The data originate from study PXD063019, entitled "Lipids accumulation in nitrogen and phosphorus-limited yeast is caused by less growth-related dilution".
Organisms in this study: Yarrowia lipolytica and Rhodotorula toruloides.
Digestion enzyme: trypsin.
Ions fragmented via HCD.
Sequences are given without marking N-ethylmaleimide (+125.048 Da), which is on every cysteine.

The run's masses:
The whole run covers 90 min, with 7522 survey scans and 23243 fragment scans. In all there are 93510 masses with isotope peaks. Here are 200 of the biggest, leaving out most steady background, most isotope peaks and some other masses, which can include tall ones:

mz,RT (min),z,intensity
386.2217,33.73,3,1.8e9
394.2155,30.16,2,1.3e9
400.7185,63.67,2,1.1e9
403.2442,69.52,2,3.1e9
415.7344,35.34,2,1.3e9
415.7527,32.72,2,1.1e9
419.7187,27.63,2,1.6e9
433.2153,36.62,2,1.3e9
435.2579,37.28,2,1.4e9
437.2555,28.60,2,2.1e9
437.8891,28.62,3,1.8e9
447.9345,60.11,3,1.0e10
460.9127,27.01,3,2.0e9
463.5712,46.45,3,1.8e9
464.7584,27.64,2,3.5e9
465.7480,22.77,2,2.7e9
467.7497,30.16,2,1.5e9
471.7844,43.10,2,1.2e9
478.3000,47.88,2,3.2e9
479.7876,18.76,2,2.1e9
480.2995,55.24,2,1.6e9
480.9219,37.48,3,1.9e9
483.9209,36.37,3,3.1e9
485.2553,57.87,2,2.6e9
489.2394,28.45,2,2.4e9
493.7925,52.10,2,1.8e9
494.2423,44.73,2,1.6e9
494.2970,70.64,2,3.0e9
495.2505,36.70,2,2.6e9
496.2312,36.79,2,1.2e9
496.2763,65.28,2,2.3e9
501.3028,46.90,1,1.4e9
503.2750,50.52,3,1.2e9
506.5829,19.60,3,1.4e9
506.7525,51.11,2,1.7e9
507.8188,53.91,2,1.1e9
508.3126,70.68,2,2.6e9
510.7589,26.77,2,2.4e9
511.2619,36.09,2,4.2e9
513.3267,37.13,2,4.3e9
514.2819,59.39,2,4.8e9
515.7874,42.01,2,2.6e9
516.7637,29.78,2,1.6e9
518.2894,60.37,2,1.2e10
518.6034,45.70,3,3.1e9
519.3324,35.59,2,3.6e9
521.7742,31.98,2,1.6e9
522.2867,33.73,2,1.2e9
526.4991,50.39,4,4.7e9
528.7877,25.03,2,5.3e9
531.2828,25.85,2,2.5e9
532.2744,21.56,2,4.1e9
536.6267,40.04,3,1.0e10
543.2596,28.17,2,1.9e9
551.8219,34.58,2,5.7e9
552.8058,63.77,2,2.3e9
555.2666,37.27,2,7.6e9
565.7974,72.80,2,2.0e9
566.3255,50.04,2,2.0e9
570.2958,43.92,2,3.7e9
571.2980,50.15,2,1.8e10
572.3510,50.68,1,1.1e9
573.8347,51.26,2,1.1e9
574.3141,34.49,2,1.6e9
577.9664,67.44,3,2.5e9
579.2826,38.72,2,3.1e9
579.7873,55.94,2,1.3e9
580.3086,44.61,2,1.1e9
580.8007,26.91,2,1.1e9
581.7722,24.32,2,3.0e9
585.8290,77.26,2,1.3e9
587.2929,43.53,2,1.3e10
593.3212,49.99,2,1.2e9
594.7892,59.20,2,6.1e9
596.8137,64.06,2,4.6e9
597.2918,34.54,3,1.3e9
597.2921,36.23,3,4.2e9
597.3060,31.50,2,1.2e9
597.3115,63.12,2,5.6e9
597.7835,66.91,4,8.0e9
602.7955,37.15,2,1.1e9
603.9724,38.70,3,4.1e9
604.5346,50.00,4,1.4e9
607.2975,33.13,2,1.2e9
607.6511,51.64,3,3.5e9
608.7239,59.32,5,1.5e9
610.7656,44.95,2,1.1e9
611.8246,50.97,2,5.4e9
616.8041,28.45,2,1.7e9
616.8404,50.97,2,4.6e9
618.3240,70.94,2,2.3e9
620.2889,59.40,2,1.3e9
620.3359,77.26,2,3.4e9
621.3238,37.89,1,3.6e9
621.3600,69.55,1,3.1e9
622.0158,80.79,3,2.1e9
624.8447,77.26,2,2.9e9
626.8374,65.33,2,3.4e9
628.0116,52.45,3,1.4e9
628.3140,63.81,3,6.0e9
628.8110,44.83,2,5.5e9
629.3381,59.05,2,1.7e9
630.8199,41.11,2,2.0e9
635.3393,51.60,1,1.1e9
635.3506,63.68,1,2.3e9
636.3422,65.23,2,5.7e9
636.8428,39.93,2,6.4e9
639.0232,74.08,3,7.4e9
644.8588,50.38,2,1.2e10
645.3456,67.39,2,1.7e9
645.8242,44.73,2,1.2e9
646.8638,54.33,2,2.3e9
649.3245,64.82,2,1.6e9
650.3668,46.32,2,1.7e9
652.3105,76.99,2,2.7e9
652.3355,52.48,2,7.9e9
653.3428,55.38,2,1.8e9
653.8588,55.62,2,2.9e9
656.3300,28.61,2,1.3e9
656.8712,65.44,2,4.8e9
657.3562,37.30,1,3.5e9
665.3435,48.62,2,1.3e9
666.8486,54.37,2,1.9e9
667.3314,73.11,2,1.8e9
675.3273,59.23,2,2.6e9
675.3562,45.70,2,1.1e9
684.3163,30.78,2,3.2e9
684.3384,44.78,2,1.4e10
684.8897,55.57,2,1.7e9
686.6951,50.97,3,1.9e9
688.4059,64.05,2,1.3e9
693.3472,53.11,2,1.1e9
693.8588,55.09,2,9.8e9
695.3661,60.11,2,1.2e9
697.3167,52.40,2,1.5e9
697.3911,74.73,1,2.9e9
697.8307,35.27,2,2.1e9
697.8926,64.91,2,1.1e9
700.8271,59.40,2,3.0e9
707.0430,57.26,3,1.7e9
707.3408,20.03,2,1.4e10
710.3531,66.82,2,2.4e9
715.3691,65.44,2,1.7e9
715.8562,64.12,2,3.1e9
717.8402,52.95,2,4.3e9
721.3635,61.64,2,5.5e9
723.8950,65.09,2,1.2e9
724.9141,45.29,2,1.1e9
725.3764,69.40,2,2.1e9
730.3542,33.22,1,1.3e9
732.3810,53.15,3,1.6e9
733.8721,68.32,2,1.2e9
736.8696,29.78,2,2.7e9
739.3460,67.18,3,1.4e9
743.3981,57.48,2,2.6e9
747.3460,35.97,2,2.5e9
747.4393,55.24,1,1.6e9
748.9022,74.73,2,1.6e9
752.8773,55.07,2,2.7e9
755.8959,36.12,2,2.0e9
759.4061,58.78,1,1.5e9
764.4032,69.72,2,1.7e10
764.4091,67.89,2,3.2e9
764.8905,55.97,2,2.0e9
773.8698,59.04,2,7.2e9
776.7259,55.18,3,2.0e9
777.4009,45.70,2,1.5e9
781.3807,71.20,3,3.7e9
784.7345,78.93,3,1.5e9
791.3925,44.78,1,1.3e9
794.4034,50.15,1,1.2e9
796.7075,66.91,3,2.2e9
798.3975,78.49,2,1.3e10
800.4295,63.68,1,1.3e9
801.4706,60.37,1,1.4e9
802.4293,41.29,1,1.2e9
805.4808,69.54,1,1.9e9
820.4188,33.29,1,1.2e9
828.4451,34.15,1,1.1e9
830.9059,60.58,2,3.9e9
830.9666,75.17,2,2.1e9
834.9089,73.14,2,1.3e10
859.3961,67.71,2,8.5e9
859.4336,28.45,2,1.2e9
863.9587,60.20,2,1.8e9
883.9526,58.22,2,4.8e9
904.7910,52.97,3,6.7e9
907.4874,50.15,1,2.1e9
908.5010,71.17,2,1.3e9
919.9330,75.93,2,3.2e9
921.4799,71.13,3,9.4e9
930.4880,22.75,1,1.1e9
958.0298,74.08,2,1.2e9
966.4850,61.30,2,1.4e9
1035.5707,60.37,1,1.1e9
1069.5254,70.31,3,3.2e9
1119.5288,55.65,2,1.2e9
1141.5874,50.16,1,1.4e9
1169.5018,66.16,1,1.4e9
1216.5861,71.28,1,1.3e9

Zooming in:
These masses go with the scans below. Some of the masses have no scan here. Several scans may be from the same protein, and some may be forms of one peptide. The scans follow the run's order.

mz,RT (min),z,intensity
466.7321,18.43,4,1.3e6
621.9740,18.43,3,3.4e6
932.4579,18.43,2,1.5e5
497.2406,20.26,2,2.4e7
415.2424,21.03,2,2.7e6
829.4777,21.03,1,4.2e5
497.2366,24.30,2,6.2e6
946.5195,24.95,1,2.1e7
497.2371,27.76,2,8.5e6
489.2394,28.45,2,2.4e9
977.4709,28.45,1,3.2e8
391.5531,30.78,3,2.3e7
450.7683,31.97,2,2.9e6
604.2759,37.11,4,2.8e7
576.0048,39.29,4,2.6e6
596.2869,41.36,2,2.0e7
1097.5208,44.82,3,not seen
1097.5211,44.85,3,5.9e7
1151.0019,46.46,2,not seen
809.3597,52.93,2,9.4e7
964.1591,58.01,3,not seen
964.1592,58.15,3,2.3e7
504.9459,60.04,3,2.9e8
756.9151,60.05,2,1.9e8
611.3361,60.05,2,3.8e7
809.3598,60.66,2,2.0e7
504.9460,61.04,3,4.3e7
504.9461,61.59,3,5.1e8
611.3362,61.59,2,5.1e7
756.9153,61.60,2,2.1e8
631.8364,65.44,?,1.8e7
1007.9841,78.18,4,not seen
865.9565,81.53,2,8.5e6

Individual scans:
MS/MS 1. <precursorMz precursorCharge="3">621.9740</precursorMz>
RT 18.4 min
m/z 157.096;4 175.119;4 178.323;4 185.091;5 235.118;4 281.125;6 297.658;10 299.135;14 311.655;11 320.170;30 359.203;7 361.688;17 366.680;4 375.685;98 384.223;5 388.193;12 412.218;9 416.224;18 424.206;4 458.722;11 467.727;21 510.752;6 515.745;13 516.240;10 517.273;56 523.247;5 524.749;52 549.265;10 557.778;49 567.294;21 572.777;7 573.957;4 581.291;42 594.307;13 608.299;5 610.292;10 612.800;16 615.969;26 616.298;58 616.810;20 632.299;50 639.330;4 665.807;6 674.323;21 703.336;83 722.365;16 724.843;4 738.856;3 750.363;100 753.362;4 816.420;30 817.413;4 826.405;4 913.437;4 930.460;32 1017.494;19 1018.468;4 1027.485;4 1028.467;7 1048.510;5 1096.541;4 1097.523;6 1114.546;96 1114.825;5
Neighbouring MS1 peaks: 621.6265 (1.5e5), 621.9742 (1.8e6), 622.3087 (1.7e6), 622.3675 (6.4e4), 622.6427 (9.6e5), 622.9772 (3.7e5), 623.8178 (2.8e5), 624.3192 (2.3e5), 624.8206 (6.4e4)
Annotated peaks: 175.119: y1; 359.203: y3; 416.224: y4; 517.273: y5; 632.299: y6; 703.336: y7; 816.420: y8; 930.460: y9; 1017.494: y10; 1114.546: y11; 557.778: y11^2+; 738.856: y14^2+; 573.957: y16^3+; 388.193: b4; 311.655: b6^2+; 750.363: b7; 375.685: b7^2+; 467.727: b9^2+; 524.749: b10^2+; 581.291: b11^2+; 616.810: b12^2+; 674.323: b13^2+; 724.843: b14^2+; 753.362: b15^2+; 913.437: y9-NH3; 1096.541: y11-H2O; 1097.523: y11-NH3; 549.265: y11-NH3^2+; 612.800: y12-H2O^2+; 366.680: b7-H2O^2+; 458.722: b9-H2O^2+; 515.745: b10-H2O^2+; 516.240: b10-NH3^2+; 572.777: b11-NH3^2+; 608.299: b12-NH3^2+; 665.807: b13-NH3^2+; 722.365: a7; 615.969: precursor-H2O^3+; 616.298: precursor-NH3^3+; 157.096: PS-CO internal; 185.091: PS internal; 235.118: PH internal; 281.125: PSN-H2O internal; 299.135: PSN internal; 412.218: PSNL internal
Top hit: GSSRPHQPSNLADTGPSR 0.99
Source protein: BY PROTMAP: gi|342319914|gb|EGU11859.1| Membrane protein [Rhodotorula glutinis ATCC 204091] (FGENESH: predicted gene_2.211, A0A0K3CDC5)

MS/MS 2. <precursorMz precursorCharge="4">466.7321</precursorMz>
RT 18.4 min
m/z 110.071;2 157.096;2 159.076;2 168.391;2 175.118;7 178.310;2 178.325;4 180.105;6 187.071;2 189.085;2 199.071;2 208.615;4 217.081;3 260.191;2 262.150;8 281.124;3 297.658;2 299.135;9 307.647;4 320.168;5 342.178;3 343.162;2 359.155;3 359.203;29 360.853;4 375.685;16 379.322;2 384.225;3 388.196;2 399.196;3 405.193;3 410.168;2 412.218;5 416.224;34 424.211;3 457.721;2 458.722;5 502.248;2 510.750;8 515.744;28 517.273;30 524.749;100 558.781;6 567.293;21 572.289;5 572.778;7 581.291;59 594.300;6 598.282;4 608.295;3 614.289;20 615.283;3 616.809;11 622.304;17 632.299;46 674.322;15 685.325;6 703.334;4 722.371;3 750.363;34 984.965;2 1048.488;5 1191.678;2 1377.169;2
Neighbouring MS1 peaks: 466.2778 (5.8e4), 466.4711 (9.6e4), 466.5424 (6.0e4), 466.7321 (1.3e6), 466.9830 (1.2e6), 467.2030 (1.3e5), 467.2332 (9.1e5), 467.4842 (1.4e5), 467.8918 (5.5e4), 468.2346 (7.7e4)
Same neutral mass as scan 1, at another charge and at about the same time. Shared peaks include that scan's b12^2+, b13^2+, y1, y3, y4, y5, y6 and y7.
Annotated peaks: 175.118: y1; 262.150: y2; 359.203: y3; 180.105: y3^2+; 416.224: y4; 208.615: y4^2+; 517.273: y5; 632.299: y6; 703.334: y7; 388.196: b4; 622.304: b6; 750.363: b7; 375.685: b7^2+; 424.211: b8^2+; 1048.488: b10; 524.749: b10^2+; 581.291: b11^2+; 616.809: b12^2+; 674.322: b13^2+; 342.178: y3-NH3; 399.196: y4-NH3; 614.289: y6-H2O; 307.647: y6-H2O^2+; 685.325: y7-H2O; 343.162: y7-H2O^2+; 458.722: b9-H2O^2+; 515.744: b10-H2O^2+; 572.289: b11-H2O^2+; 572.778: b11-NH3^2+; 608.295: b12-NH3^2+; 722.371: a7; 159.076: TG internal; 187.071: AD internal; 189.085: DT-CO internal; 199.071: DT-H2O internal; 217.081: DT internal; 281.124: PSN-H2O internal; 299.135: PSN internal; 412.218: PSNL internal; 598.282: PSNLAD internal; 110.071: immonium H
Top hit: GSSRPHQPSNLADTGPSR 0.99
Source protein: BY PROTMAP: gi|342319914|gb|EGU11859.1| Membrane protein [Rhodotorula glutinis ATCC 204091] (FGENESH: predicted gene_2.211, A0A0K3CDC5)

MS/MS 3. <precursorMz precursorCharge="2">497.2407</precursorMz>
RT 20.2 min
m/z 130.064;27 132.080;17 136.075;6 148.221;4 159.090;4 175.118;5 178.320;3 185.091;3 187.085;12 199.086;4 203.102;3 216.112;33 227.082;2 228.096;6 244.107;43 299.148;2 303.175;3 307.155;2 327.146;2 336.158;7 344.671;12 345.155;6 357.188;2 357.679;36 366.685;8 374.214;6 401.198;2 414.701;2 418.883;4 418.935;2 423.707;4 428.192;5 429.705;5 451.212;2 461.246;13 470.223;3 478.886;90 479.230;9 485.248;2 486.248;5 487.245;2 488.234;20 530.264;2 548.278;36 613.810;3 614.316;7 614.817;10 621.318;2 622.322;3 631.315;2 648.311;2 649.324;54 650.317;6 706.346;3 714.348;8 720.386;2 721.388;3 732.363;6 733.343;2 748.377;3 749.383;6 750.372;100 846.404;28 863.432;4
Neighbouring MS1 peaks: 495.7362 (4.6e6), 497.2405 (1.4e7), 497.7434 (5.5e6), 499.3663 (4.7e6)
Annotated peaks: 175.118: y1; 303.175: y2; 374.214: y3; 461.246: y4; 548.278: y5; 649.324: y6; 750.372: y7; 244.107: b2; 345.155: b3; 357.188: y3-NH3; 530.264: y5-H2O; 631.315: y6-H2O; 732.363: y7-H2O; 733.343: y7-NH3; 366.685: y7-H2O^2+; 327.146: b3-H2O; 428.192: b4-H2O; 216.112: a2; 488.234: precursor-H2O^2+; 185.091: TT-H2O internal; 203.102: TT internal; 159.090: immonium W
Top hit: GWTTSSAQR 0.99
Source protein: BY PROTMAP: gi|342319914|gb|EGU11859.1| Membrane protein [Rhodotorula glutinis ATCC 204091] (FGENESH: predicted gene_2.211, A0A0K3CDC5)

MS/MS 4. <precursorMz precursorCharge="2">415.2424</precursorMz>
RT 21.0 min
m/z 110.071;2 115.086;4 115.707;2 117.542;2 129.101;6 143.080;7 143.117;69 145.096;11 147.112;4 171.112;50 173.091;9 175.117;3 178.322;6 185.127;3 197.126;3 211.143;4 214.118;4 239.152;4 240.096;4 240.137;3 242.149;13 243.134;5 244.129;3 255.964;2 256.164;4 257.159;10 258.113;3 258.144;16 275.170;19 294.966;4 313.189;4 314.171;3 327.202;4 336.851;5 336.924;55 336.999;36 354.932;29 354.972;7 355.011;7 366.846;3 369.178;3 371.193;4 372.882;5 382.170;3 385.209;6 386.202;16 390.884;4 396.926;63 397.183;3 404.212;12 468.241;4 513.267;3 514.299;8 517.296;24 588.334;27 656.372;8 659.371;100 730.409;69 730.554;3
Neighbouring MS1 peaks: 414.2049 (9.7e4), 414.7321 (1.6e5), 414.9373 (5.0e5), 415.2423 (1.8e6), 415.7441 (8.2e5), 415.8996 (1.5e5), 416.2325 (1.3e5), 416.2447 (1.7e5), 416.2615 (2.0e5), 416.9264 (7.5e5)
Annotated peaks: 147.112: y1; 275.170: y2; 404.212: y3; 517.296: y4; 588.334: y5; 659.371: y6; 730.409: y7; 171.112: b2; 242.149: b3; 313.189: b4; 129.101: y1-H2O; 257.159: y2-H2O; 258.144: y2-NH3; 386.202: y3-H2O; 143.117: a2; 115.086: AA-CO internal; 143.080: AA internal; 185.127: AL internal; 214.118: AAA internal; 243.134: LE internal; 256.164: AAL internal; 314.171: ALE internal; 327.202: AAAL internal; 371.193: LEQ internal; 385.209: AALE internal
Top hit: VAAALEQK 0.99
Source protein: Pyruvate kinase (FGENESH: predicted gene_3.225, A0A0K3CAL1)

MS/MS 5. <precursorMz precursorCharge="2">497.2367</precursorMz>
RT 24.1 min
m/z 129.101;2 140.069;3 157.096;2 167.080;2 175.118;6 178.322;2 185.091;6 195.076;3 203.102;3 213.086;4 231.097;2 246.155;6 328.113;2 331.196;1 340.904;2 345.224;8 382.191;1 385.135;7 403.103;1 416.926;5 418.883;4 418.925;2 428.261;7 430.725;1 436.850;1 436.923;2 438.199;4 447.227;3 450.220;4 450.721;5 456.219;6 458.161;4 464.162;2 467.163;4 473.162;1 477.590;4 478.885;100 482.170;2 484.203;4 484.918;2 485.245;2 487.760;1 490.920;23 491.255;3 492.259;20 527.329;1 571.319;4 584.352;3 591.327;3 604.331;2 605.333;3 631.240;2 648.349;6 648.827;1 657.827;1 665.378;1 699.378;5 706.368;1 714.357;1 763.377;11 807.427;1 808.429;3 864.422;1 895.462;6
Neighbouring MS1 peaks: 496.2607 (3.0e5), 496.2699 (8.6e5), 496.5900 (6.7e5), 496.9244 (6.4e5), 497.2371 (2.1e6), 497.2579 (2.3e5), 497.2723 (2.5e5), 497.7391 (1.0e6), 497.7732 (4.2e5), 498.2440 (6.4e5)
Annotated peaks: 175.118: y1; 246.155: y2; 345.224: y3; 492.259: y4; 591.327: y5; 648.349: y6; 763.377: y7; 382.191: y7^2+; 864.422: y8; 231.097: b2; 428.261: y4-CH4SO; 527.329: y5-CH4SO; 584.352: y6-CH4SO; 699.378: y7-CH4SO; 213.086: b2-H2O; 328.113: b3-H2O; 385.135: b4-H2O; 484.203: b5-H2O; 631.240: b6-H2O; 203.102: a2
Top hit: ETDGVM(+15.99)VAR 0.99
Source protein: Pyruvate kinase (FGENESH: predicted gene_3.225, A0A0K3CAL1)

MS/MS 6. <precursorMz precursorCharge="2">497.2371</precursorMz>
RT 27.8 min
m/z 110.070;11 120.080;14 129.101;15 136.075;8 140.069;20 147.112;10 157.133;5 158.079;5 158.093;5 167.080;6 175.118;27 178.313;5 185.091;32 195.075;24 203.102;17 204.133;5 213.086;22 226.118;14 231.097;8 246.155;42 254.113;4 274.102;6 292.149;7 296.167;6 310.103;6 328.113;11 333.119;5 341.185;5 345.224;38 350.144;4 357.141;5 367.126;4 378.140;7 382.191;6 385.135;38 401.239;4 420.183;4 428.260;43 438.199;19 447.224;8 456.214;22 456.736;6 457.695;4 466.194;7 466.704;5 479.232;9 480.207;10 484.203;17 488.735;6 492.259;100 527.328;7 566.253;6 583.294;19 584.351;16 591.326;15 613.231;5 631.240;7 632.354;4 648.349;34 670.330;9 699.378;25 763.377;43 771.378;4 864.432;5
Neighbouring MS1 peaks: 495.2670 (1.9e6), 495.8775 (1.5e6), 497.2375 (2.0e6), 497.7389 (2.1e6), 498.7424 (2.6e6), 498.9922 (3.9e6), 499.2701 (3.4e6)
The same precursor as scan 5, but 4 min later. The peaks in common include scan 5's y1, y2, y3, y4, y5, y6, y7 and y7^2+.
Annotated peaks: 175.118: y1; 246.155: y2; 345.224: y3; 492.259: y4; 591.326: y5; 296.167: y5^2+; 648.349: y6; 763.377: y7; 382.191: y7^2+; 231.097: b2; 158.093: y1-NH3; 428.260: y4-CH4SO; 527.328: y5-CH4SO; 584.351: y6-CH4SO; 699.378: y7-CH4SO; 213.086: b2-H2O; 328.113: b3-H2O; 385.135: b4-H2O; 484.203: b5-H2O; 631.240: b6-H2O; 203.102: a2; 274.102: TDG internal
Top hit: ETDGVM(+15.99)VAR 0.99
Source protein: Pyruvate kinase (FGENESH: predicted gene_3.225, A0A0K3CAL1)

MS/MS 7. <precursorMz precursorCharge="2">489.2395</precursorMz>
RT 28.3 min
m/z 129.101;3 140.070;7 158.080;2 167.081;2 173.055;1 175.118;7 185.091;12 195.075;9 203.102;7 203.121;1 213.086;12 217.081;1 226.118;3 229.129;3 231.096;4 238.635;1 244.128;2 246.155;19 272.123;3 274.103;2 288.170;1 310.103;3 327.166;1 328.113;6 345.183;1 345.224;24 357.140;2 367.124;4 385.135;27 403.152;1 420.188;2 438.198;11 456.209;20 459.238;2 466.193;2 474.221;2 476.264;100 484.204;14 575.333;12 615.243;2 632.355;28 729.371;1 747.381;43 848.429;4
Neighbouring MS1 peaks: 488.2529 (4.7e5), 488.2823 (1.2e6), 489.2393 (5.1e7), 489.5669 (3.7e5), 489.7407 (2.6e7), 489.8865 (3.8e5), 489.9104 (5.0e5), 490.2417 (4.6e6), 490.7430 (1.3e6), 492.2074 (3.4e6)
Compared with scan 5, this peptide measures about 15.99 Da lighter. Recurring here: scan 5's b2, y1, y2 and y3. Shifted by that mass: that scan's y4 to 476.264, y5 to 575.333, y6 to 632.355, y7 to 747.381, y8 to 848.429.
Annotated peaks: 175.118: y1; 246.155: y2; 345.224: y3; 476.264: y4; 238.635: y4^2+; 575.333: y5; 288.170: y5^2+; 632.355: y6; 747.381: y7; 848.429: y8; 231.096: b2; 229.129: y2-NH3; 459.238: y4-NH3; 729.371: y7-H2O; 213.086: b2-H2O; 328.113: b3-H2O; 385.135: b4-H2O; 484.204: b5-H2O; 615.243: b6-H2O; 203.102: a2; 173.055: DG internal; 217.081: TD internal; 272.123: DGV internal; 274.103: TDG internal
Top hit: ETDGVMVAR 0.99
Source protein: Pyruvate kinase (FGENESH: predicted gene_3.225, A0A0K3CAL1)

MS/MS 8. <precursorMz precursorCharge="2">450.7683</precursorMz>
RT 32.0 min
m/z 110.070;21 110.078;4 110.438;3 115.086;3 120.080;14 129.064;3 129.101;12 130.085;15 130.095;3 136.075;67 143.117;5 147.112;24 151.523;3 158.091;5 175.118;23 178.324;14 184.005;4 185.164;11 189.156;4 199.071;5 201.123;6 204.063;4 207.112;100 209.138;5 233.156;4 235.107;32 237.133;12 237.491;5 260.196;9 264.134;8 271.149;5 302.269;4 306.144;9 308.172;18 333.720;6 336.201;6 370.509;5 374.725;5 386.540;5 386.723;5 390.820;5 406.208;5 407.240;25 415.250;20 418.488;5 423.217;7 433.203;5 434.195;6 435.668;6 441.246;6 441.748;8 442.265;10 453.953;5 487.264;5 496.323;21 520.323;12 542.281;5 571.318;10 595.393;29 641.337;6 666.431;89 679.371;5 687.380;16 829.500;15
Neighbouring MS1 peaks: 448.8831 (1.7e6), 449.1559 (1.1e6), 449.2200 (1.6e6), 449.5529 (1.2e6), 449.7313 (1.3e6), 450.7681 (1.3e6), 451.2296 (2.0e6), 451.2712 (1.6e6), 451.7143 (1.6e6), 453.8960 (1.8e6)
Annotated peaks: 147.112: y1; 260.196: y2; 496.323: y4; 595.393: y5; 666.431: y6; 333.720: y6^2+; 829.500: y7; 415.250: y7^2+; 235.107: b2; 306.144: b3; 542.281: b5; 641.337: b6; 129.101: y1-H2O; 130.085: y1-NH3; 207.112: a2; 209.138: VH-CO internal; 237.133: VH internal; 308.172: AVH internal; 336.201: VHV internal; 407.240: AVHV internal; 110.070: immonium H; 136.075: immonium Y
Top hit: AYAVHVLK 0.99
Source protein: Carbonic anhydrase (FGENESH: predicted gene_2.588, A0A0K3C9H9)

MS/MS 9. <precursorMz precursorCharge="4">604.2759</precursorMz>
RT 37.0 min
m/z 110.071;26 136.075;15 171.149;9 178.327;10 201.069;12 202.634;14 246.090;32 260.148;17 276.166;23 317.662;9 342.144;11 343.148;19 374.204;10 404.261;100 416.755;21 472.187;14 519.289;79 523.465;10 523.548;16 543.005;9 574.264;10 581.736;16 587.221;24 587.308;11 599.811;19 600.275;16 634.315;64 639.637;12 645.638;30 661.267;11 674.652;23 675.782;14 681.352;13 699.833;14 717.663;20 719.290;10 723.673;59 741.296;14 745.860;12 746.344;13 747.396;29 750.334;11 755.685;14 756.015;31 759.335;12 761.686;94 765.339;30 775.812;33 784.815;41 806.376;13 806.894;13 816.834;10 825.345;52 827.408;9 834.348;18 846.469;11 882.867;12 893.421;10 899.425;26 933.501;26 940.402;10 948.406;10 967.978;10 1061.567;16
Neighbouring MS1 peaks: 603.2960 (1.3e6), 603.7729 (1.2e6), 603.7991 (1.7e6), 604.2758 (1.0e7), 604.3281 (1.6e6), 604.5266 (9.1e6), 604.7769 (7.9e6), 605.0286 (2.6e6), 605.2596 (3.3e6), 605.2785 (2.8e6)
Annotated peaks: 404.261: y3; 202.634: y3^2+; 519.289: y4; 260.148: y4^2+; 634.315: y5; 317.662: y5^2+; 747.396: y6; 374.204: y6^2+; 846.469: y7; 933.501: y8; 1061.567: y9; 599.811: y10^2+; 681.352: y11^2+; 745.860: y12^2+; 899.425: y15^2+; 645.638: y16^3+; 674.652: y17^3+; 723.673: y18^3+; 543.005: y18^4+; 761.686: y19^3+; 246.090: b2; 741.296: b12^2+; 784.815: b13^2+; 523.548: b13^3+; 834.348: b14^2+; 948.406: b16^2+; 775.812: b13-H2O^2+; 825.345: b14-H2O^2+; 110.071: immonium H; 136.075: immonium Y
Top hit: MNFSHGSYEYHQSVIDN(+0.98)TRK 0.99
Source protein: Pyruvate kinase (FGENESH: predicted gene_3.225, A0A0K3CAL1)

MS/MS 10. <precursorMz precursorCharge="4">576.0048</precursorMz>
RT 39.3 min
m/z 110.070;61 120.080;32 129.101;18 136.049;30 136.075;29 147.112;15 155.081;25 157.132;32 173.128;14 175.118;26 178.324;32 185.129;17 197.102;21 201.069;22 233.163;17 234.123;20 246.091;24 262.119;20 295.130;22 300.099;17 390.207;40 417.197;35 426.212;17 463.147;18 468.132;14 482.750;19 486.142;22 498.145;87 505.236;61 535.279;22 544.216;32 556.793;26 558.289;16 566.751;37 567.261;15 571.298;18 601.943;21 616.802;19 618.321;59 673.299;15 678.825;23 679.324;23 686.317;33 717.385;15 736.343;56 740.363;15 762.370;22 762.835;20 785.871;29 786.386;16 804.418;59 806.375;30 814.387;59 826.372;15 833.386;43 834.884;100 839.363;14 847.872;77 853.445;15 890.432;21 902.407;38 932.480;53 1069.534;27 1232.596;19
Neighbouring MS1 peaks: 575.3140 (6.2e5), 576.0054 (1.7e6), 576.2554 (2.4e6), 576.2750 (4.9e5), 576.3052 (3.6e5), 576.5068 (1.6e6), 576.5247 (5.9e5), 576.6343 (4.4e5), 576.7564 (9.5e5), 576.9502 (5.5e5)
Annotated peaks: 175.118: y1; 390.207: y3; 505.236: y4; 618.321: y5; 717.385: y6; 804.418: y7; 932.480: y8; 1069.534: y9; 535.279: y9^2+; 1232.596: y10; 616.802: y10^2+; 806.375: y13^2+; 834.884: y14^2+; 826.372: y14-NH3^2+; 110.070: immonium H; 120.080: immonium F; 136.075: immonium Y
Top hit: M(+15.99)NFSHGSYEYHQSVIDNTR 0.99
Source protein: Pyruvate kinase (FGENESH: predicted gene_3.225, A0A0K3CAL1)

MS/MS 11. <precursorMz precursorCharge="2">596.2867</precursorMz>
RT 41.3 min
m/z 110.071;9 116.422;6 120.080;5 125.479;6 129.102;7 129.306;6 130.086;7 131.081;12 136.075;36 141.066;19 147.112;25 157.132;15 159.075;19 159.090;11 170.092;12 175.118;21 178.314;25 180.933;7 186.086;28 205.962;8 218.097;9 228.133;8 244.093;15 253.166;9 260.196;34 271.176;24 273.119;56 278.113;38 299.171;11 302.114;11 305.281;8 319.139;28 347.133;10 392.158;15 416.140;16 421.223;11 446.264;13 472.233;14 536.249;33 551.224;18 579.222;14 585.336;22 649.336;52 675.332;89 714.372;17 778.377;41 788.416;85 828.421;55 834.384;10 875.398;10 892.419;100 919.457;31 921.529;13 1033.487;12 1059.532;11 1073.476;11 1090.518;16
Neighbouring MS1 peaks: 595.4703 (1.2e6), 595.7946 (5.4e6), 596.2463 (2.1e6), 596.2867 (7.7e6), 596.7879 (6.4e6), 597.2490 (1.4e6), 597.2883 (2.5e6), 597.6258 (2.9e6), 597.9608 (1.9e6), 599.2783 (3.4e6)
Annotated peaks: 147.112: y1; 260.196: y2; 446.264: y4; 675.332: y6; 788.416: y7; 919.457: y8; 1033.487: y9; 1090.518: y10; 159.075: b2; 273.119: b3; 129.102: y1-H2O; 130.086: y1-NH3; 1073.476: y10-NH3; 141.066: b2-H2O; 131.081: a2; 416.140: NDAD internal
Top hit: TGNMLNDADIK 0.99
Source protein: Pyruvate kinase (FGENESH: predicted gene_3.225, A0A0K3CAL1)
Probably mixed in: GGAINELDVM(+15.99)R (2+, m/z 595.79): 175.118: y1; 186.086: b3; 299.171: b4; 421.223: y3; 536.249: y4; 649.336: y5; 778.377: y6; 892.419: y7

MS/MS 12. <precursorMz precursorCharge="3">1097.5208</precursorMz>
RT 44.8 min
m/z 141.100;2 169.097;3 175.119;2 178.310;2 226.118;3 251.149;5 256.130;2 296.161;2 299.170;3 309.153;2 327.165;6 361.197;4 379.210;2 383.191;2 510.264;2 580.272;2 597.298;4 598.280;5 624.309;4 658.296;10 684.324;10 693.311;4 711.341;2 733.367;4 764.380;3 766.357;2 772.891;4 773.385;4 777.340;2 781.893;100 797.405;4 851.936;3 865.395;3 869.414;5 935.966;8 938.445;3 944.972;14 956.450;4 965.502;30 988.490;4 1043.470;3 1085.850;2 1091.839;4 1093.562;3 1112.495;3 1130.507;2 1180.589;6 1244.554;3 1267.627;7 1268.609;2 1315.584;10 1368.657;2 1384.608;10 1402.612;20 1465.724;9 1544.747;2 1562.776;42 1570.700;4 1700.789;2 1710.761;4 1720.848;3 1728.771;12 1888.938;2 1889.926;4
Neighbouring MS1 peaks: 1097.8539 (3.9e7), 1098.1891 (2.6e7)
Annotated peaks: 175.119: y1; 510.264: y4; 597.298: y5; 684.324: y6; 797.405: y7; 965.502: y9; 1093.562: y10; 1180.589: y11; 1267.627: y12; 1465.724: y14; 733.367: y14^2+; 1562.776: y15; 781.893: y15^2+; 1720.848: y17; 1888.938: y19; 944.972: y19^2+; 988.490: y20^2+; 251.149: b2; 379.210: b3; 624.309: b6; 711.341: b7; 869.414: b9; 956.450: b10; 1043.470: b11; 1130.507: b12; 1244.554: b13; 1315.584: b14; 658.296: b14^2+; 1402.612: b15; 1570.700: b17; 1728.771: b19; 580.272: y5-NH3; 772.891: y15-H2O^2+; 773.385: y15-NH3^2+; 935.966: y19-H2O^2+; 361.197: b3-H2O; 1112.495: b12-H2O; 1384.608: b15-H2O; 777.340: b17-NH3^2+; 1710.761: b19-H2O; 1700.789: a19; 1091.839: precursor-NH3^3+; 141.100: PA-CO internal; 169.097: PA internal; 226.118: QP internal; 256.130: ASP internal; 296.161: TPP internal; 327.165: ASPA internal; 383.191: PPTS internal; 598.280: PPTSSQ internal; 1889.926: y19 M+1
Top hit: HLQSSASASSSSNASPAGTPPTSSQPALSSSFTR 0.99
Source protein: BY PROTMAP: gi|342319914|gb|EGU11859.1| Membrane protein [Rhodotorula glutinis ATCC 204091] (FGENESH: predicted gene_2.211, A0A0K3CDC5)

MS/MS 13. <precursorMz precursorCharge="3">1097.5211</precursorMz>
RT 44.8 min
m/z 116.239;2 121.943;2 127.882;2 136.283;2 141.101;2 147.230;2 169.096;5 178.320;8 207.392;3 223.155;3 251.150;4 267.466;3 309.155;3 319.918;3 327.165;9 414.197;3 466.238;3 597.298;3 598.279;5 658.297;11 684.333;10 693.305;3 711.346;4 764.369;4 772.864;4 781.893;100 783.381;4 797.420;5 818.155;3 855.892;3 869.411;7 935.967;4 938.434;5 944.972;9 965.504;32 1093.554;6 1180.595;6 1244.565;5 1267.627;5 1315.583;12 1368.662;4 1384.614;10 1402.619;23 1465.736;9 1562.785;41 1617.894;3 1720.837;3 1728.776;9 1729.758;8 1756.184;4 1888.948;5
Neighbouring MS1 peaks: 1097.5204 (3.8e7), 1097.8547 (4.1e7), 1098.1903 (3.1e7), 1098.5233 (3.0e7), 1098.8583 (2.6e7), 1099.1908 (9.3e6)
The same precursor as scan 12 and at about the same time. Shared peaks include scan 12's y11, y12, y14, y15, y15^2+, y17, y19 and y19^2+.
Annotated peaks: 597.298: y5; 684.333: y6; 797.420: y7; 965.504: y9; 1093.554: y10; 1180.595: y11; 1267.627: y12; 1368.662: y13; 1465.736: y14; 1562.785: y15; 781.893: y15^2+; 1720.837: y17; 1888.948: y19; 944.972: y19^2+; 251.150: b2; 466.238: b4; 711.346: b7; 869.411: b9; 1244.565: b13; 1315.583: b14; 658.297: b14^2+; 1402.619: b15; 1728.776: b19; 935.967: y19-H2O^2+; 764.369: b8-H2O; 938.434: b10-H2O; 1384.614: b15-H2O; 693.305: b15-NH3^2+; 855.892: b19-H2O^2+; 223.155: a2; 141.101: PA-CO internal; 169.096: PA internal; 327.165: ASPA internal; 598.279: PPTSSQ internal
Top hit: HLQSSASASSSSNASPAGTPPTSSQPALSSSFTR 0.99
Source protein: BY PROTMAP: gi|342319914|gb|EGU11859.1| Membrane protein [Rhodotorula glutinis ATCC 204091] (FGENESH: predicted gene_2.211, A0A0K3CDC5)

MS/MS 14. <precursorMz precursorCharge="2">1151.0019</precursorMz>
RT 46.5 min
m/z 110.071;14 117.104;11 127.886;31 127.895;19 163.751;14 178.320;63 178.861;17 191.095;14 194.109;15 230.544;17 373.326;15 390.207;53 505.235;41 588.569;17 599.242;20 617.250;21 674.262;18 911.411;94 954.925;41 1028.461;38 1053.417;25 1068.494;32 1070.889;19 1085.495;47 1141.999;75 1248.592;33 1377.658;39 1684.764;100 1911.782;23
Annotated peaks: 390.207: y3; 505.235: y4; 1248.592: y10; 1377.658: y11; 1684.764: y14; 911.411: y15^2+; 954.925: y16^2+; 1028.461: y17^2+; 1085.495: y18^2+; 617.250: b5; 674.262: b6; 1053.417: b9; 1911.782: b16; 1068.494: y9-NH3; 599.242: b5-H2O; 1141.999: precursor-H2O^2+; 110.071: immonium H
Top hit: MNFSHGSYEYH(+15.99)QSVIDNTR 0.70; alternatively another sequence or form 0.30
Source protein: Pyruvate kinase (FGENESH: predicted gene_3.225, A0A0K3CAL1), if the peptide is right

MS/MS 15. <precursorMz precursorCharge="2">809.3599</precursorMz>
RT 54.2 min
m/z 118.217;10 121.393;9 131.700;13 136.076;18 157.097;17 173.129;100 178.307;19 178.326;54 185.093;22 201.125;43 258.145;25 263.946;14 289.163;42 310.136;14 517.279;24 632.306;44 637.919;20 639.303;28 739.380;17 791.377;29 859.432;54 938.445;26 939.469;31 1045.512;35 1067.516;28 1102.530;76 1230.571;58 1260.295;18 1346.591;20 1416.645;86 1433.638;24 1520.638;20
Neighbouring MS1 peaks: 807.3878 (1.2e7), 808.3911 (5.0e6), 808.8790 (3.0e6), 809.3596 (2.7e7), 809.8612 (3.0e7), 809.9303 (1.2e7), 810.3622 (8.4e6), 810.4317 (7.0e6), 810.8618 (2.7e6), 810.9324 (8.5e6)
Annotated peaks: 289.163: y2; 517.279: y4; 632.306: y5; 859.432: y7; 1045.512: y8; 1102.530: y9; 1346.591: y11; 1433.638: y12; 185.093: b2; 157.097: a2
Top hit: PSSDEGWQVDIDNR 0.99
Source protein: Pyruvate kinase (FGENESH: predicted gene_3.225, A0A0K3CAL1)

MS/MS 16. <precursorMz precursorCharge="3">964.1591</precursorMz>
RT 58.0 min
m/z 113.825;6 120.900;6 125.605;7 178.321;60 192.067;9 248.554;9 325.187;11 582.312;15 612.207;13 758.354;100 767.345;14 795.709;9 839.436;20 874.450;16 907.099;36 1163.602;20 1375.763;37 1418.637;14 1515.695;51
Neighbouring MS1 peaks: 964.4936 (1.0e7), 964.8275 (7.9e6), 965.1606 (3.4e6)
Annotated peaks: 1418.637: y16; 1515.695: y17; 758.354: y17^2+; 839.436: b8; 1163.602: b12; 582.312: b12^2+; 1375.763: b14; 325.187: PAVG internal
Top hit: RSSSQPPVPAVGIVPPAGGEAGVGTSSGESR 0.60; alternatively another sequence or form 0.40
Source protein: BY PROTMAP: gi|342319914|gb|EGU11859.1| Membrane protein [Rhodotorula glutinis ATCC 204091] (FGENESH: predicted gene_2.211, A0A0K3CDC5), if the peptide is right

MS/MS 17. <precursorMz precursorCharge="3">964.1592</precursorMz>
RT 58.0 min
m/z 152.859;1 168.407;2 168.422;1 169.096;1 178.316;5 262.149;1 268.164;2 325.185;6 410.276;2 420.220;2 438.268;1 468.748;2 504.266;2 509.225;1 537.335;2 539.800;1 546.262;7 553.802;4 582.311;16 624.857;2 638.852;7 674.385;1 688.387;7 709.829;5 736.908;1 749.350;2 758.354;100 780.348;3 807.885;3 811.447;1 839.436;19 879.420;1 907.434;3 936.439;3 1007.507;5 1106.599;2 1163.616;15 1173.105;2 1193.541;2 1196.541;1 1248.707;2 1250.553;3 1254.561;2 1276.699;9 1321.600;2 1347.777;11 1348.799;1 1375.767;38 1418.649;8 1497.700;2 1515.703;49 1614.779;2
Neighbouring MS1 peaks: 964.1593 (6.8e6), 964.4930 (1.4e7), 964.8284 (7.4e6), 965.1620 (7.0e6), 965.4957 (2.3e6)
Annotated peaks: 262.149: y2; 780.348: y8; 879.420: y9; 936.439: y10; 1193.541: y13; 1250.553: y14; 1321.600: y15; 1418.649: y16; 709.829: y16^2+; 1515.703: y17; 758.354: y17^2+; 1614.779: y18; 807.885: y18^2+; 1173.105: y26^2+; 546.262: b5; 839.436: b8; 420.220: b8^2+; 468.748: b9^2+; 504.266: b10^2+; 1106.599: b11; 553.802: b11^2+; 1163.616: b12; 582.311: b12^2+; 1276.699: b13; 638.852: b13^2+; 1375.767: b14; 688.387: b14^2+; 736.908: b15^2+; 1497.700: y17-H2O; 749.350: y17-H2O^2+; 1248.707: a13; 1347.777: a14; 169.096: PA internal; 268.164: VPA internal; 325.185: PAVG internal; 438.268: PAVGI internal; 537.335: PAVGIV internal
Top hit: RSSSQPPVPAVGIVPPAGGEAGVGTSSGESR 0.99
Source protein: BY PROTMAP: gi|342319914|gb|EGU11859.1| Membrane protein [Rhodotorula glutinis ATCC 204091] (FGENESH: predicted gene_2.211, A0A0K3CDC5)

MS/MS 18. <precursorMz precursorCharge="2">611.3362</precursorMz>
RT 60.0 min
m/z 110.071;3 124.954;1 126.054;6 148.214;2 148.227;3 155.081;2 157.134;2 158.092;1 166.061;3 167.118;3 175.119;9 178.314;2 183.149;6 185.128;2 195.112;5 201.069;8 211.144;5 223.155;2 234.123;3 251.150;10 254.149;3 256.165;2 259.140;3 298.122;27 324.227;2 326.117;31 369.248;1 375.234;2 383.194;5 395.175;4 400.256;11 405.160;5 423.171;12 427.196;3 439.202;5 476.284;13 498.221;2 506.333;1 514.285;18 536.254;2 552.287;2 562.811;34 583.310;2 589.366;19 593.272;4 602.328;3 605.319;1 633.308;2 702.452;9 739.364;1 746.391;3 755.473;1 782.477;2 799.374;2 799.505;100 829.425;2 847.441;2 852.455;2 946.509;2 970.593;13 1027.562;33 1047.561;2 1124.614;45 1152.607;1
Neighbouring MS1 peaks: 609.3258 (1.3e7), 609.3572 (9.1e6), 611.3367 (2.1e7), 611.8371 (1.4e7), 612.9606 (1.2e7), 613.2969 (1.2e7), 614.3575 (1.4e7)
Annotated peaks: 175.119: y1; 375.234: y3; 476.284: y4; 589.366: y5; 702.452: y6; 799.505: y7; 400.256: y7^2+; 1027.562: y8; 514.285: y8^2+; 1124.614: y9; 562.811: y9^2+; 195.112: b2; 423.171: b3; 633.308: b5; 746.391: b6; 847.441: b7; 946.509: b8; 1047.561: b9; 158.092: y1-NH3; 259.140: y2-NH3; 782.477: y7-NH3; 405.160: b3-H2O; 829.425: b7-H2O; 167.118: a2; 395.175: a3; 602.328: precursor-H2O^2+; 183.149: PI-CO internal; 211.144: PI internal; 298.122: PC-CO internal; 324.227: PII internal; 326.117: PC internal; 439.202: CPI internal; 536.254: PCPI internal; 552.287: CPII internal
Top hit: PPCPIITVTR 0.99
Source protein: Pyruvate kinase (FGENESH: predicted gene_3.225, A0A0K3CAL1)

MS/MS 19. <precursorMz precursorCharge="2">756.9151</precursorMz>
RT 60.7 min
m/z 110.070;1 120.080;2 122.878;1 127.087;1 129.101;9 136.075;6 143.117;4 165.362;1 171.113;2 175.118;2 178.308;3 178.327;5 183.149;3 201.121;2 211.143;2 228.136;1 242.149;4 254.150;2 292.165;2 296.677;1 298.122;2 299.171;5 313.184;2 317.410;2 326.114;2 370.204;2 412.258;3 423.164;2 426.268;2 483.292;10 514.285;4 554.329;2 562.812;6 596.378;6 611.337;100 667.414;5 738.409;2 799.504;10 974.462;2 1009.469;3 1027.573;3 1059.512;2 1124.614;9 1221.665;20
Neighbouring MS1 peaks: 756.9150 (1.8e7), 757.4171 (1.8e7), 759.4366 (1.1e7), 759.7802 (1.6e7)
Against scan 18, the neutral mass is about 291.16 Da heavier. Shared peaks include that scan's y1, y7, y8^2+, y9 and y9^2+.
Annotated peaks: 175.118: y1; 799.504: y7; 514.285: y8^2+; 1124.614: y9; 562.812: y9^2+; 1221.665: y10; 611.337: y10^2+; 292.165: b2; 183.149: PI-CO internal; 211.143: PI internal; 136.075: immonium Y
Top hit: YKPPCPIITVTR 0.90
Source protein: Pyruvate kinase (FGENESH: predicted gene_3.225, A0A0K3CAL1)

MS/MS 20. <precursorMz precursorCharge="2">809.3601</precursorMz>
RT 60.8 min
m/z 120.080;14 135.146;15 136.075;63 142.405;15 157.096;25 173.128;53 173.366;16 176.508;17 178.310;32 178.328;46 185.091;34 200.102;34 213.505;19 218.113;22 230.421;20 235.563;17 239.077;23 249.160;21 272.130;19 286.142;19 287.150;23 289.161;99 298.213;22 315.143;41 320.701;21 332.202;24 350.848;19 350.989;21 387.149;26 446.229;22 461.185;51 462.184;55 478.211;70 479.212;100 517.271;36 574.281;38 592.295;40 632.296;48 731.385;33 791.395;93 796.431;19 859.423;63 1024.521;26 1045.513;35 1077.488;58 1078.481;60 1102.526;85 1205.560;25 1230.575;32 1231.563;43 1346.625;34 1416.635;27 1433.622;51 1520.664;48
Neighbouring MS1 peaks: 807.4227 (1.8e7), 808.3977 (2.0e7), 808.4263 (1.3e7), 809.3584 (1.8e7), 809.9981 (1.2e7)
The same precursor as scan 15, but 7 min later. Recurring here: that scan's b2, y2, y4, y5, y7, y8, y9 and y12.
Annotated peaks: 289.161: y2; 517.271: y4; 632.296: y5; 859.423: y7; 1045.513: y8; 1102.526: y9; 1231.563: y10; 1433.622: y12; 1520.664: y13; 185.091: b2; 387.149: b4; 157.096: a2
Top hit: PSSDEGWQVDIDNR 0.99
Source protein: Pyruvate kinase (FGENESH: predicted gene_3.225, A0A0K3CAL1)

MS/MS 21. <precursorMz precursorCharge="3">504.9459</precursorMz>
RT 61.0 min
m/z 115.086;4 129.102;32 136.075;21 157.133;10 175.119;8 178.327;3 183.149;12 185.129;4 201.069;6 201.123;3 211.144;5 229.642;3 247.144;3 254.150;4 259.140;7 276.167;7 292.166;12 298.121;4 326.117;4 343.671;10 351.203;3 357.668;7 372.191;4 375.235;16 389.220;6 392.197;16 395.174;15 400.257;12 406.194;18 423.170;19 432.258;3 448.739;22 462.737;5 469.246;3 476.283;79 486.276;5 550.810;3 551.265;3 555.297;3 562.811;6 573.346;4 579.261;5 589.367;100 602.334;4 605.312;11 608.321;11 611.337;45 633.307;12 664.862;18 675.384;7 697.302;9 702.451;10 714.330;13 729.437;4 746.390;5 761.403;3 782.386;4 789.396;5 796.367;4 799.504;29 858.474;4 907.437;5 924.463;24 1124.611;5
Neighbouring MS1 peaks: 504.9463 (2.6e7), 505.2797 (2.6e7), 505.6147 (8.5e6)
Same neutral mass as scan 19, at another charge and at about the same time. The peaks in common include scan 19's b2, y1, y7, y9, y9^2+ and y10^2+.
Annotated peaks: 175.119: y1; 276.167: y2; 375.235: y3; 476.283: y4; 589.367: y5; 702.451: y6; 799.504: y7; 400.257: y7^2+; 1124.611: y9; 562.811: y9^2+; 611.337: y10^2+; 675.384: y11^2+; 292.166: b2; 389.220: b3; 486.276: b4; 714.330: b5; 357.668: b5^2+; 406.194: b6^2+; 924.463: b7; 462.737: b7^2+; 259.140: y2-NH3; 229.642: y4-H2O^2+; 602.334: y10-H2O^2+; 372.191: b3-NH3; 469.246: b4-NH3; 697.302: b5-NH3; 907.437: b7-NH3; 183.149: PI-CO internal; 201.123: TV internal; 211.144: PI internal; 298.121: PC-CO internal; 326.117: PC internal; 423.170: PPC internal; 551.265: KPPC internal; 633.307: PPCPI internal; 746.390: PPCPII internal; 136.075: immonium Y
Top hit: YKPPCPIITVTR 0.99
Source protein: Pyruvate kinase (FGENESH: predicted gene_3.225, A0A0K3CAL1)

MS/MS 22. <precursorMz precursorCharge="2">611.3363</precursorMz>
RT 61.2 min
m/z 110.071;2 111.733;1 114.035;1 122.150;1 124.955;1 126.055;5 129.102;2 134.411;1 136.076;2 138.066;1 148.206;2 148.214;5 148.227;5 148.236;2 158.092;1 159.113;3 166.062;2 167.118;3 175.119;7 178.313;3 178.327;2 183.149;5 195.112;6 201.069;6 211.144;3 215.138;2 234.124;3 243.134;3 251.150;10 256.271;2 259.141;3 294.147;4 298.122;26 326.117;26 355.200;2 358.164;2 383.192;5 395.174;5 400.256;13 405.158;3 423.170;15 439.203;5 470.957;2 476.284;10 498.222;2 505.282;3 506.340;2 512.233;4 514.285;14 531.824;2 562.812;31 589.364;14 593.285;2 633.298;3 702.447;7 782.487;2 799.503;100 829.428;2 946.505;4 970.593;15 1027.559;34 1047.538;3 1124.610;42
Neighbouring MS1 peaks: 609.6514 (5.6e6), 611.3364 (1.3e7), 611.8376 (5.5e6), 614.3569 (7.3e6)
Same precursor as scan 18. Shared peaks include scan 18's y5, y6, y7, y7^2+, y8, y8^2+, y9 and y9^2+.
Annotated peaks: 175.119: y1; 476.284: y4; 589.364: y5; 702.447: y6; 799.503: y7; 400.256: y7^2+; 1027.559: y8; 514.285: y8^2+; 1124.610: y9; 562.812: y9^2+; 195.112: b2; 423.170: b3; 633.298: b5; 946.505: b8; 1047.538: b9; 158.092: y1-NH3; 259.141: y2-NH3; 782.487: y7-NH3; 505.282: y8-H2O^2+; 405.158: b3-H2O; 829.428: b7-H2O; 167.118: a2; 395.174: a3; 183.149: PI-CO internal; 211.144: PI internal; 215.138: IT internal; 298.122: PC-CO internal; 326.117: PC internal; 439.203: CPI internal
Top hit: PPCPIITVTR 0.99
Source protein: Pyruvate kinase (FGENESH: predicted gene_3.225, A0A0K3CAL1)

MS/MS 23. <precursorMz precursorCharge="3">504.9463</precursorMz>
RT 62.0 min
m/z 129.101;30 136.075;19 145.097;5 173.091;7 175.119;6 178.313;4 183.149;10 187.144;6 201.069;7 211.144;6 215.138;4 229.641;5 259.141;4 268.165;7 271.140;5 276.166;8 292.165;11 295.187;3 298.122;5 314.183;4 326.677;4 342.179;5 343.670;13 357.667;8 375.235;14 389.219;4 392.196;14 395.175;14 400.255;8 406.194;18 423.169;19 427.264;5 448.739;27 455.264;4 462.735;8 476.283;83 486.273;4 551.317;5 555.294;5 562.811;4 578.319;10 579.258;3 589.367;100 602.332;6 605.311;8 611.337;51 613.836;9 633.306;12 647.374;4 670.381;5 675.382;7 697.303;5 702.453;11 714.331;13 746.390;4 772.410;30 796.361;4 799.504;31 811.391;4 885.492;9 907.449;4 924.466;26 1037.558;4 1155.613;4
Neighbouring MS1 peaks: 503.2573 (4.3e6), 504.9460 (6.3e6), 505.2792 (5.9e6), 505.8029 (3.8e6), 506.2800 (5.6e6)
Same precursor as scan 21. Shared peaks include scan 21's y4, y5, y6, y7, y7^2+, y9^2+, y10^2+ and y11^2+.
Annotated peaks: 175.119: y1; 276.166: y2; 375.235: y3; 476.283: y4; 589.367: y5; 295.187: y5^2+; 702.453: y6; 799.504: y7; 400.255: y7^2+; 562.811: y9^2+; 611.337: y10^2+; 675.382: y11^2+; 292.165: b2; 389.219: b3; 486.273: b4; 714.331: b5; 357.667: b5^2+; 406.194: b6^2+; 924.466: b7; 462.735: b7^2+; 1037.558: b8; 259.141: y2-NH3; 229.641: y4-H2O^2+; 602.332: y10-H2O^2+; 697.303: b5-NH3; 907.449: b7-NH3; 183.149: PI-CO internal; 187.144: IT-CO internal; 211.144: PI internal; 215.138: IT internal; 423.169: PPC internal; 633.306: PPCPI internal; 746.390: PPCPII internal; 136.075: immonium Y
Top hit: YKPPCPIITVTR 0.99
Source protein: Pyruvate kinase (FGENESH: predicted gene_3.225, A0A0K3CAL1)

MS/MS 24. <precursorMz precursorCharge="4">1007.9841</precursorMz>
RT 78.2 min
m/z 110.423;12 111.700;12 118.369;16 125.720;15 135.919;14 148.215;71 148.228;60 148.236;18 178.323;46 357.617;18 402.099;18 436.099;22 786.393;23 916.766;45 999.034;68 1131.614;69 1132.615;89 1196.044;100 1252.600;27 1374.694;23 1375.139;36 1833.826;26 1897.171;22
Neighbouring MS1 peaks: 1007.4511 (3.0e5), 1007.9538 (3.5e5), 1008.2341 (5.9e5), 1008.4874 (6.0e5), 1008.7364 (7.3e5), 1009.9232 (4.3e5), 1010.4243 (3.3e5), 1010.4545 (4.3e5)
Annotated peaks: none made
Top hit: no peptide assigned

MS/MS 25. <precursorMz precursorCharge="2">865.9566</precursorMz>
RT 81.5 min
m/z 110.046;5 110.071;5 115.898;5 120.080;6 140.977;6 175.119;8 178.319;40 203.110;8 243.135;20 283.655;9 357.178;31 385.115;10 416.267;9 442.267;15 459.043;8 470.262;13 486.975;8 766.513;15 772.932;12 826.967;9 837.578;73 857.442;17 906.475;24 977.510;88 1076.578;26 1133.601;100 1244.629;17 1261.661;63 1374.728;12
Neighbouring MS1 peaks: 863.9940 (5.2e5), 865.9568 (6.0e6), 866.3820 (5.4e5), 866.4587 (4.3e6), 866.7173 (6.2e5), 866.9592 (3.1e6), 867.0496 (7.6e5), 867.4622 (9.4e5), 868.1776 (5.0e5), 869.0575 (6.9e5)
Annotated peaks: 175.119: y1; 906.475: y7; 977.510: y8; 1076.578: y9; 1133.601: y10; 1261.661: y11; 1374.728: y12; 243.135: b2; 357.178: b3; 470.262: b4; 1244.629: y11-NH3; 442.267: a4; 857.442: precursor-NH3^2+; 120.080: immonium F
Top hit: IENLQGVANFDEILR 0.99
Source protein: Pyruvate kinase (FGENESH: predicted gene_3.225, A0A0K3CAL1)

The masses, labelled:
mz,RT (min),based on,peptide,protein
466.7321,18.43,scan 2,GSSRPHQPSNLADTGPSR,BY PROTMAP: gi|342319914|gb|EGU11859.1| Membrane protein [Rhodotorula glutinis ATCC 204091] (A0A0K3CDC5)
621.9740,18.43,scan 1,GSSRPHQPSNLADTGPSR,BY PROTMAP: gi|342319914|gb|EGU11859.1| Membrane protein [Rhodotorula glutinis ATCC 204091] (A0A0K3CDC5)
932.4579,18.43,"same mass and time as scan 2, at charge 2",GSSRPHQPSNLADTGPSR,BY PROTMAP: gi|342319914|gb|EGU11859.1| Membrane protein [Rhodotorula glutinis ATCC 204091] (A0A0K3CDC5)
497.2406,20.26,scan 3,GWTTSSAQR,BY PROTMAP: gi|342319914|gb|EGU11859.1| Membrane protein [Rhodotorula glutinis ATCC 204091] (A0A0K3CDC5)
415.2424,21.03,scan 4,VAAALEQK,Pyruvate kinase (A0A0K3CAL1)
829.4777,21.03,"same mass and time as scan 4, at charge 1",VAAALEQK,Pyruvate kinase (A0A0K3CAL1)
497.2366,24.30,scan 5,ETDGVM(+15.99)VAR,Pyruvate kinase (A0A0K3CAL1)
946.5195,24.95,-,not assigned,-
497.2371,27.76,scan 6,ETDGVM(+15.99)VAR,Pyruvate kinase (A0A0K3CAL1)
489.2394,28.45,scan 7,ETDGVMVAR,Pyruvate kinase (A0A0K3CAL1)
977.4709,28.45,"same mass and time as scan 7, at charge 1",ETDGVMVAR,Pyruvate kinase (A0A0K3CAL1)
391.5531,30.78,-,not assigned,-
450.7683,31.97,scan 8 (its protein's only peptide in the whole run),AYAVHVLK,Carbonic anhydrase (A0A0K3C9H9) (rests on one peptide)
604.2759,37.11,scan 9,MNFSHGSYEYHQSVIDN(+0.98)TRK,Pyruvate kinase (A0A0K3CAL1)
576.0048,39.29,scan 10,M(+15.99)NFSHGSYEYHQSVIDNTR,Pyruvate kinase (A0A0K3CAL1)
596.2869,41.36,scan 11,TGNMLNDADIK,Pyruvate kinase (A0A0K3CAL1)
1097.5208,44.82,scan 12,HLQSSASASSSSNASPAGTPPTSSQPALSSSFTR,BY PROTMAP: gi|342319914|gb|EGU11859.1| Membrane protein [Rhodotorula glutinis ATCC 204091] (A0A0K3CDC5)
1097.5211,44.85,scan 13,HLQSSASASSSSNASPAGTPPTSSQPALSSSFTR,BY PROTMAP: gi|342319914|gb|EGU11859.1| Membrane protein [Rhodotorula glutinis ATCC 204091] (A0A0K3CDC5)
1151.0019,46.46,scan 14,MNFSHGSYEYH(+15.99)QSVIDNTR (uncertain),"Pyruvate kinase (A0A0K3CAL1), if the peptide is right"
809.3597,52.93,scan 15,PSSDEGWQVDIDNR,Pyruvate kinase (A0A0K3CAL1)
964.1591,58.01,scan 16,RSSSQPPVPAVGIVPPAGGEAGVGTSSGESR (uncertain),"BY PROTMAP: gi|342319914|gb|EGU11859.1| Membrane protein [Rhodotorula glutinis ATCC 204091] (A0A0K3CDC5), if the peptide is right"
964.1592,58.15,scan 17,RSSSQPPVPAVGIVPPAGGEAGVGTSSGESR,BY PROTMAP: gi|342319914|gb|EGU11859.1| Membrane protein [Rhodotorula glutinis ATCC 204091] (A0A0K3CDC5)
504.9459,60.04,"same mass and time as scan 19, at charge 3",YKPPCPIITVTR,Pyruvate kinase (A0A0K3CAL1)
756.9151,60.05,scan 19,YKPPCPIITVTR,Pyruvate kinase (A0A0K3CAL1)
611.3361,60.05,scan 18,PPCPIITVTR,Pyruvate kinase (A0A0K3CAL1)
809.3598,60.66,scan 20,PSSDEGWQVDIDNR,Pyruvate kinase (A0A0K3CAL1)
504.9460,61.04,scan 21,YKPPCPIITVTR,Pyruvate kinase (A0A0K3CAL1)
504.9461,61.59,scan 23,YKPPCPIITVTR,Pyruvate kinase (A0A0K3CAL1)
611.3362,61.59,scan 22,PPCPIITVTR,Pyruvate kinase (A0A0K3CAL1)
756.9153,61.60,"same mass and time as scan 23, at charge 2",YKPPCPIITVTR,Pyruvate kinase (A0A0K3CAL1)
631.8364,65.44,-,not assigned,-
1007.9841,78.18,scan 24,not assigned,-
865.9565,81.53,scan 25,IENLQGVANFDEILR,Pyruvate kinase (A0A0K3CAL1)

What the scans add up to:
- Scans 1, 2, 3, 12, 13 and 17: 4 peptides of BY PROTMAP: gi|342319914|gb|EGU11859.1| Membrane protein [Rhodotorula glutinis ATCC 204091] (FGENESH: predicted gene_2.211, A0A0K3CDC5). These scans cover residues 228-261, 306-314, 371-401 and 960-977 of its 1070 residues. Scan 16 may belong here too.
- Scans 4, 5, 6, 7, 9, 10, 11, 15, 18, 19, 20, 21, 22, 23 and 25: 9 peptides of Pyruvate kinase (FGENESH: predicted gene_3.225, A0A0K3CAL1). These scans cover residues 64-83, 106-116, 254-277, 400-407, 427-438 and 462-475 of its 529 residues. Scan 14 may belong here too.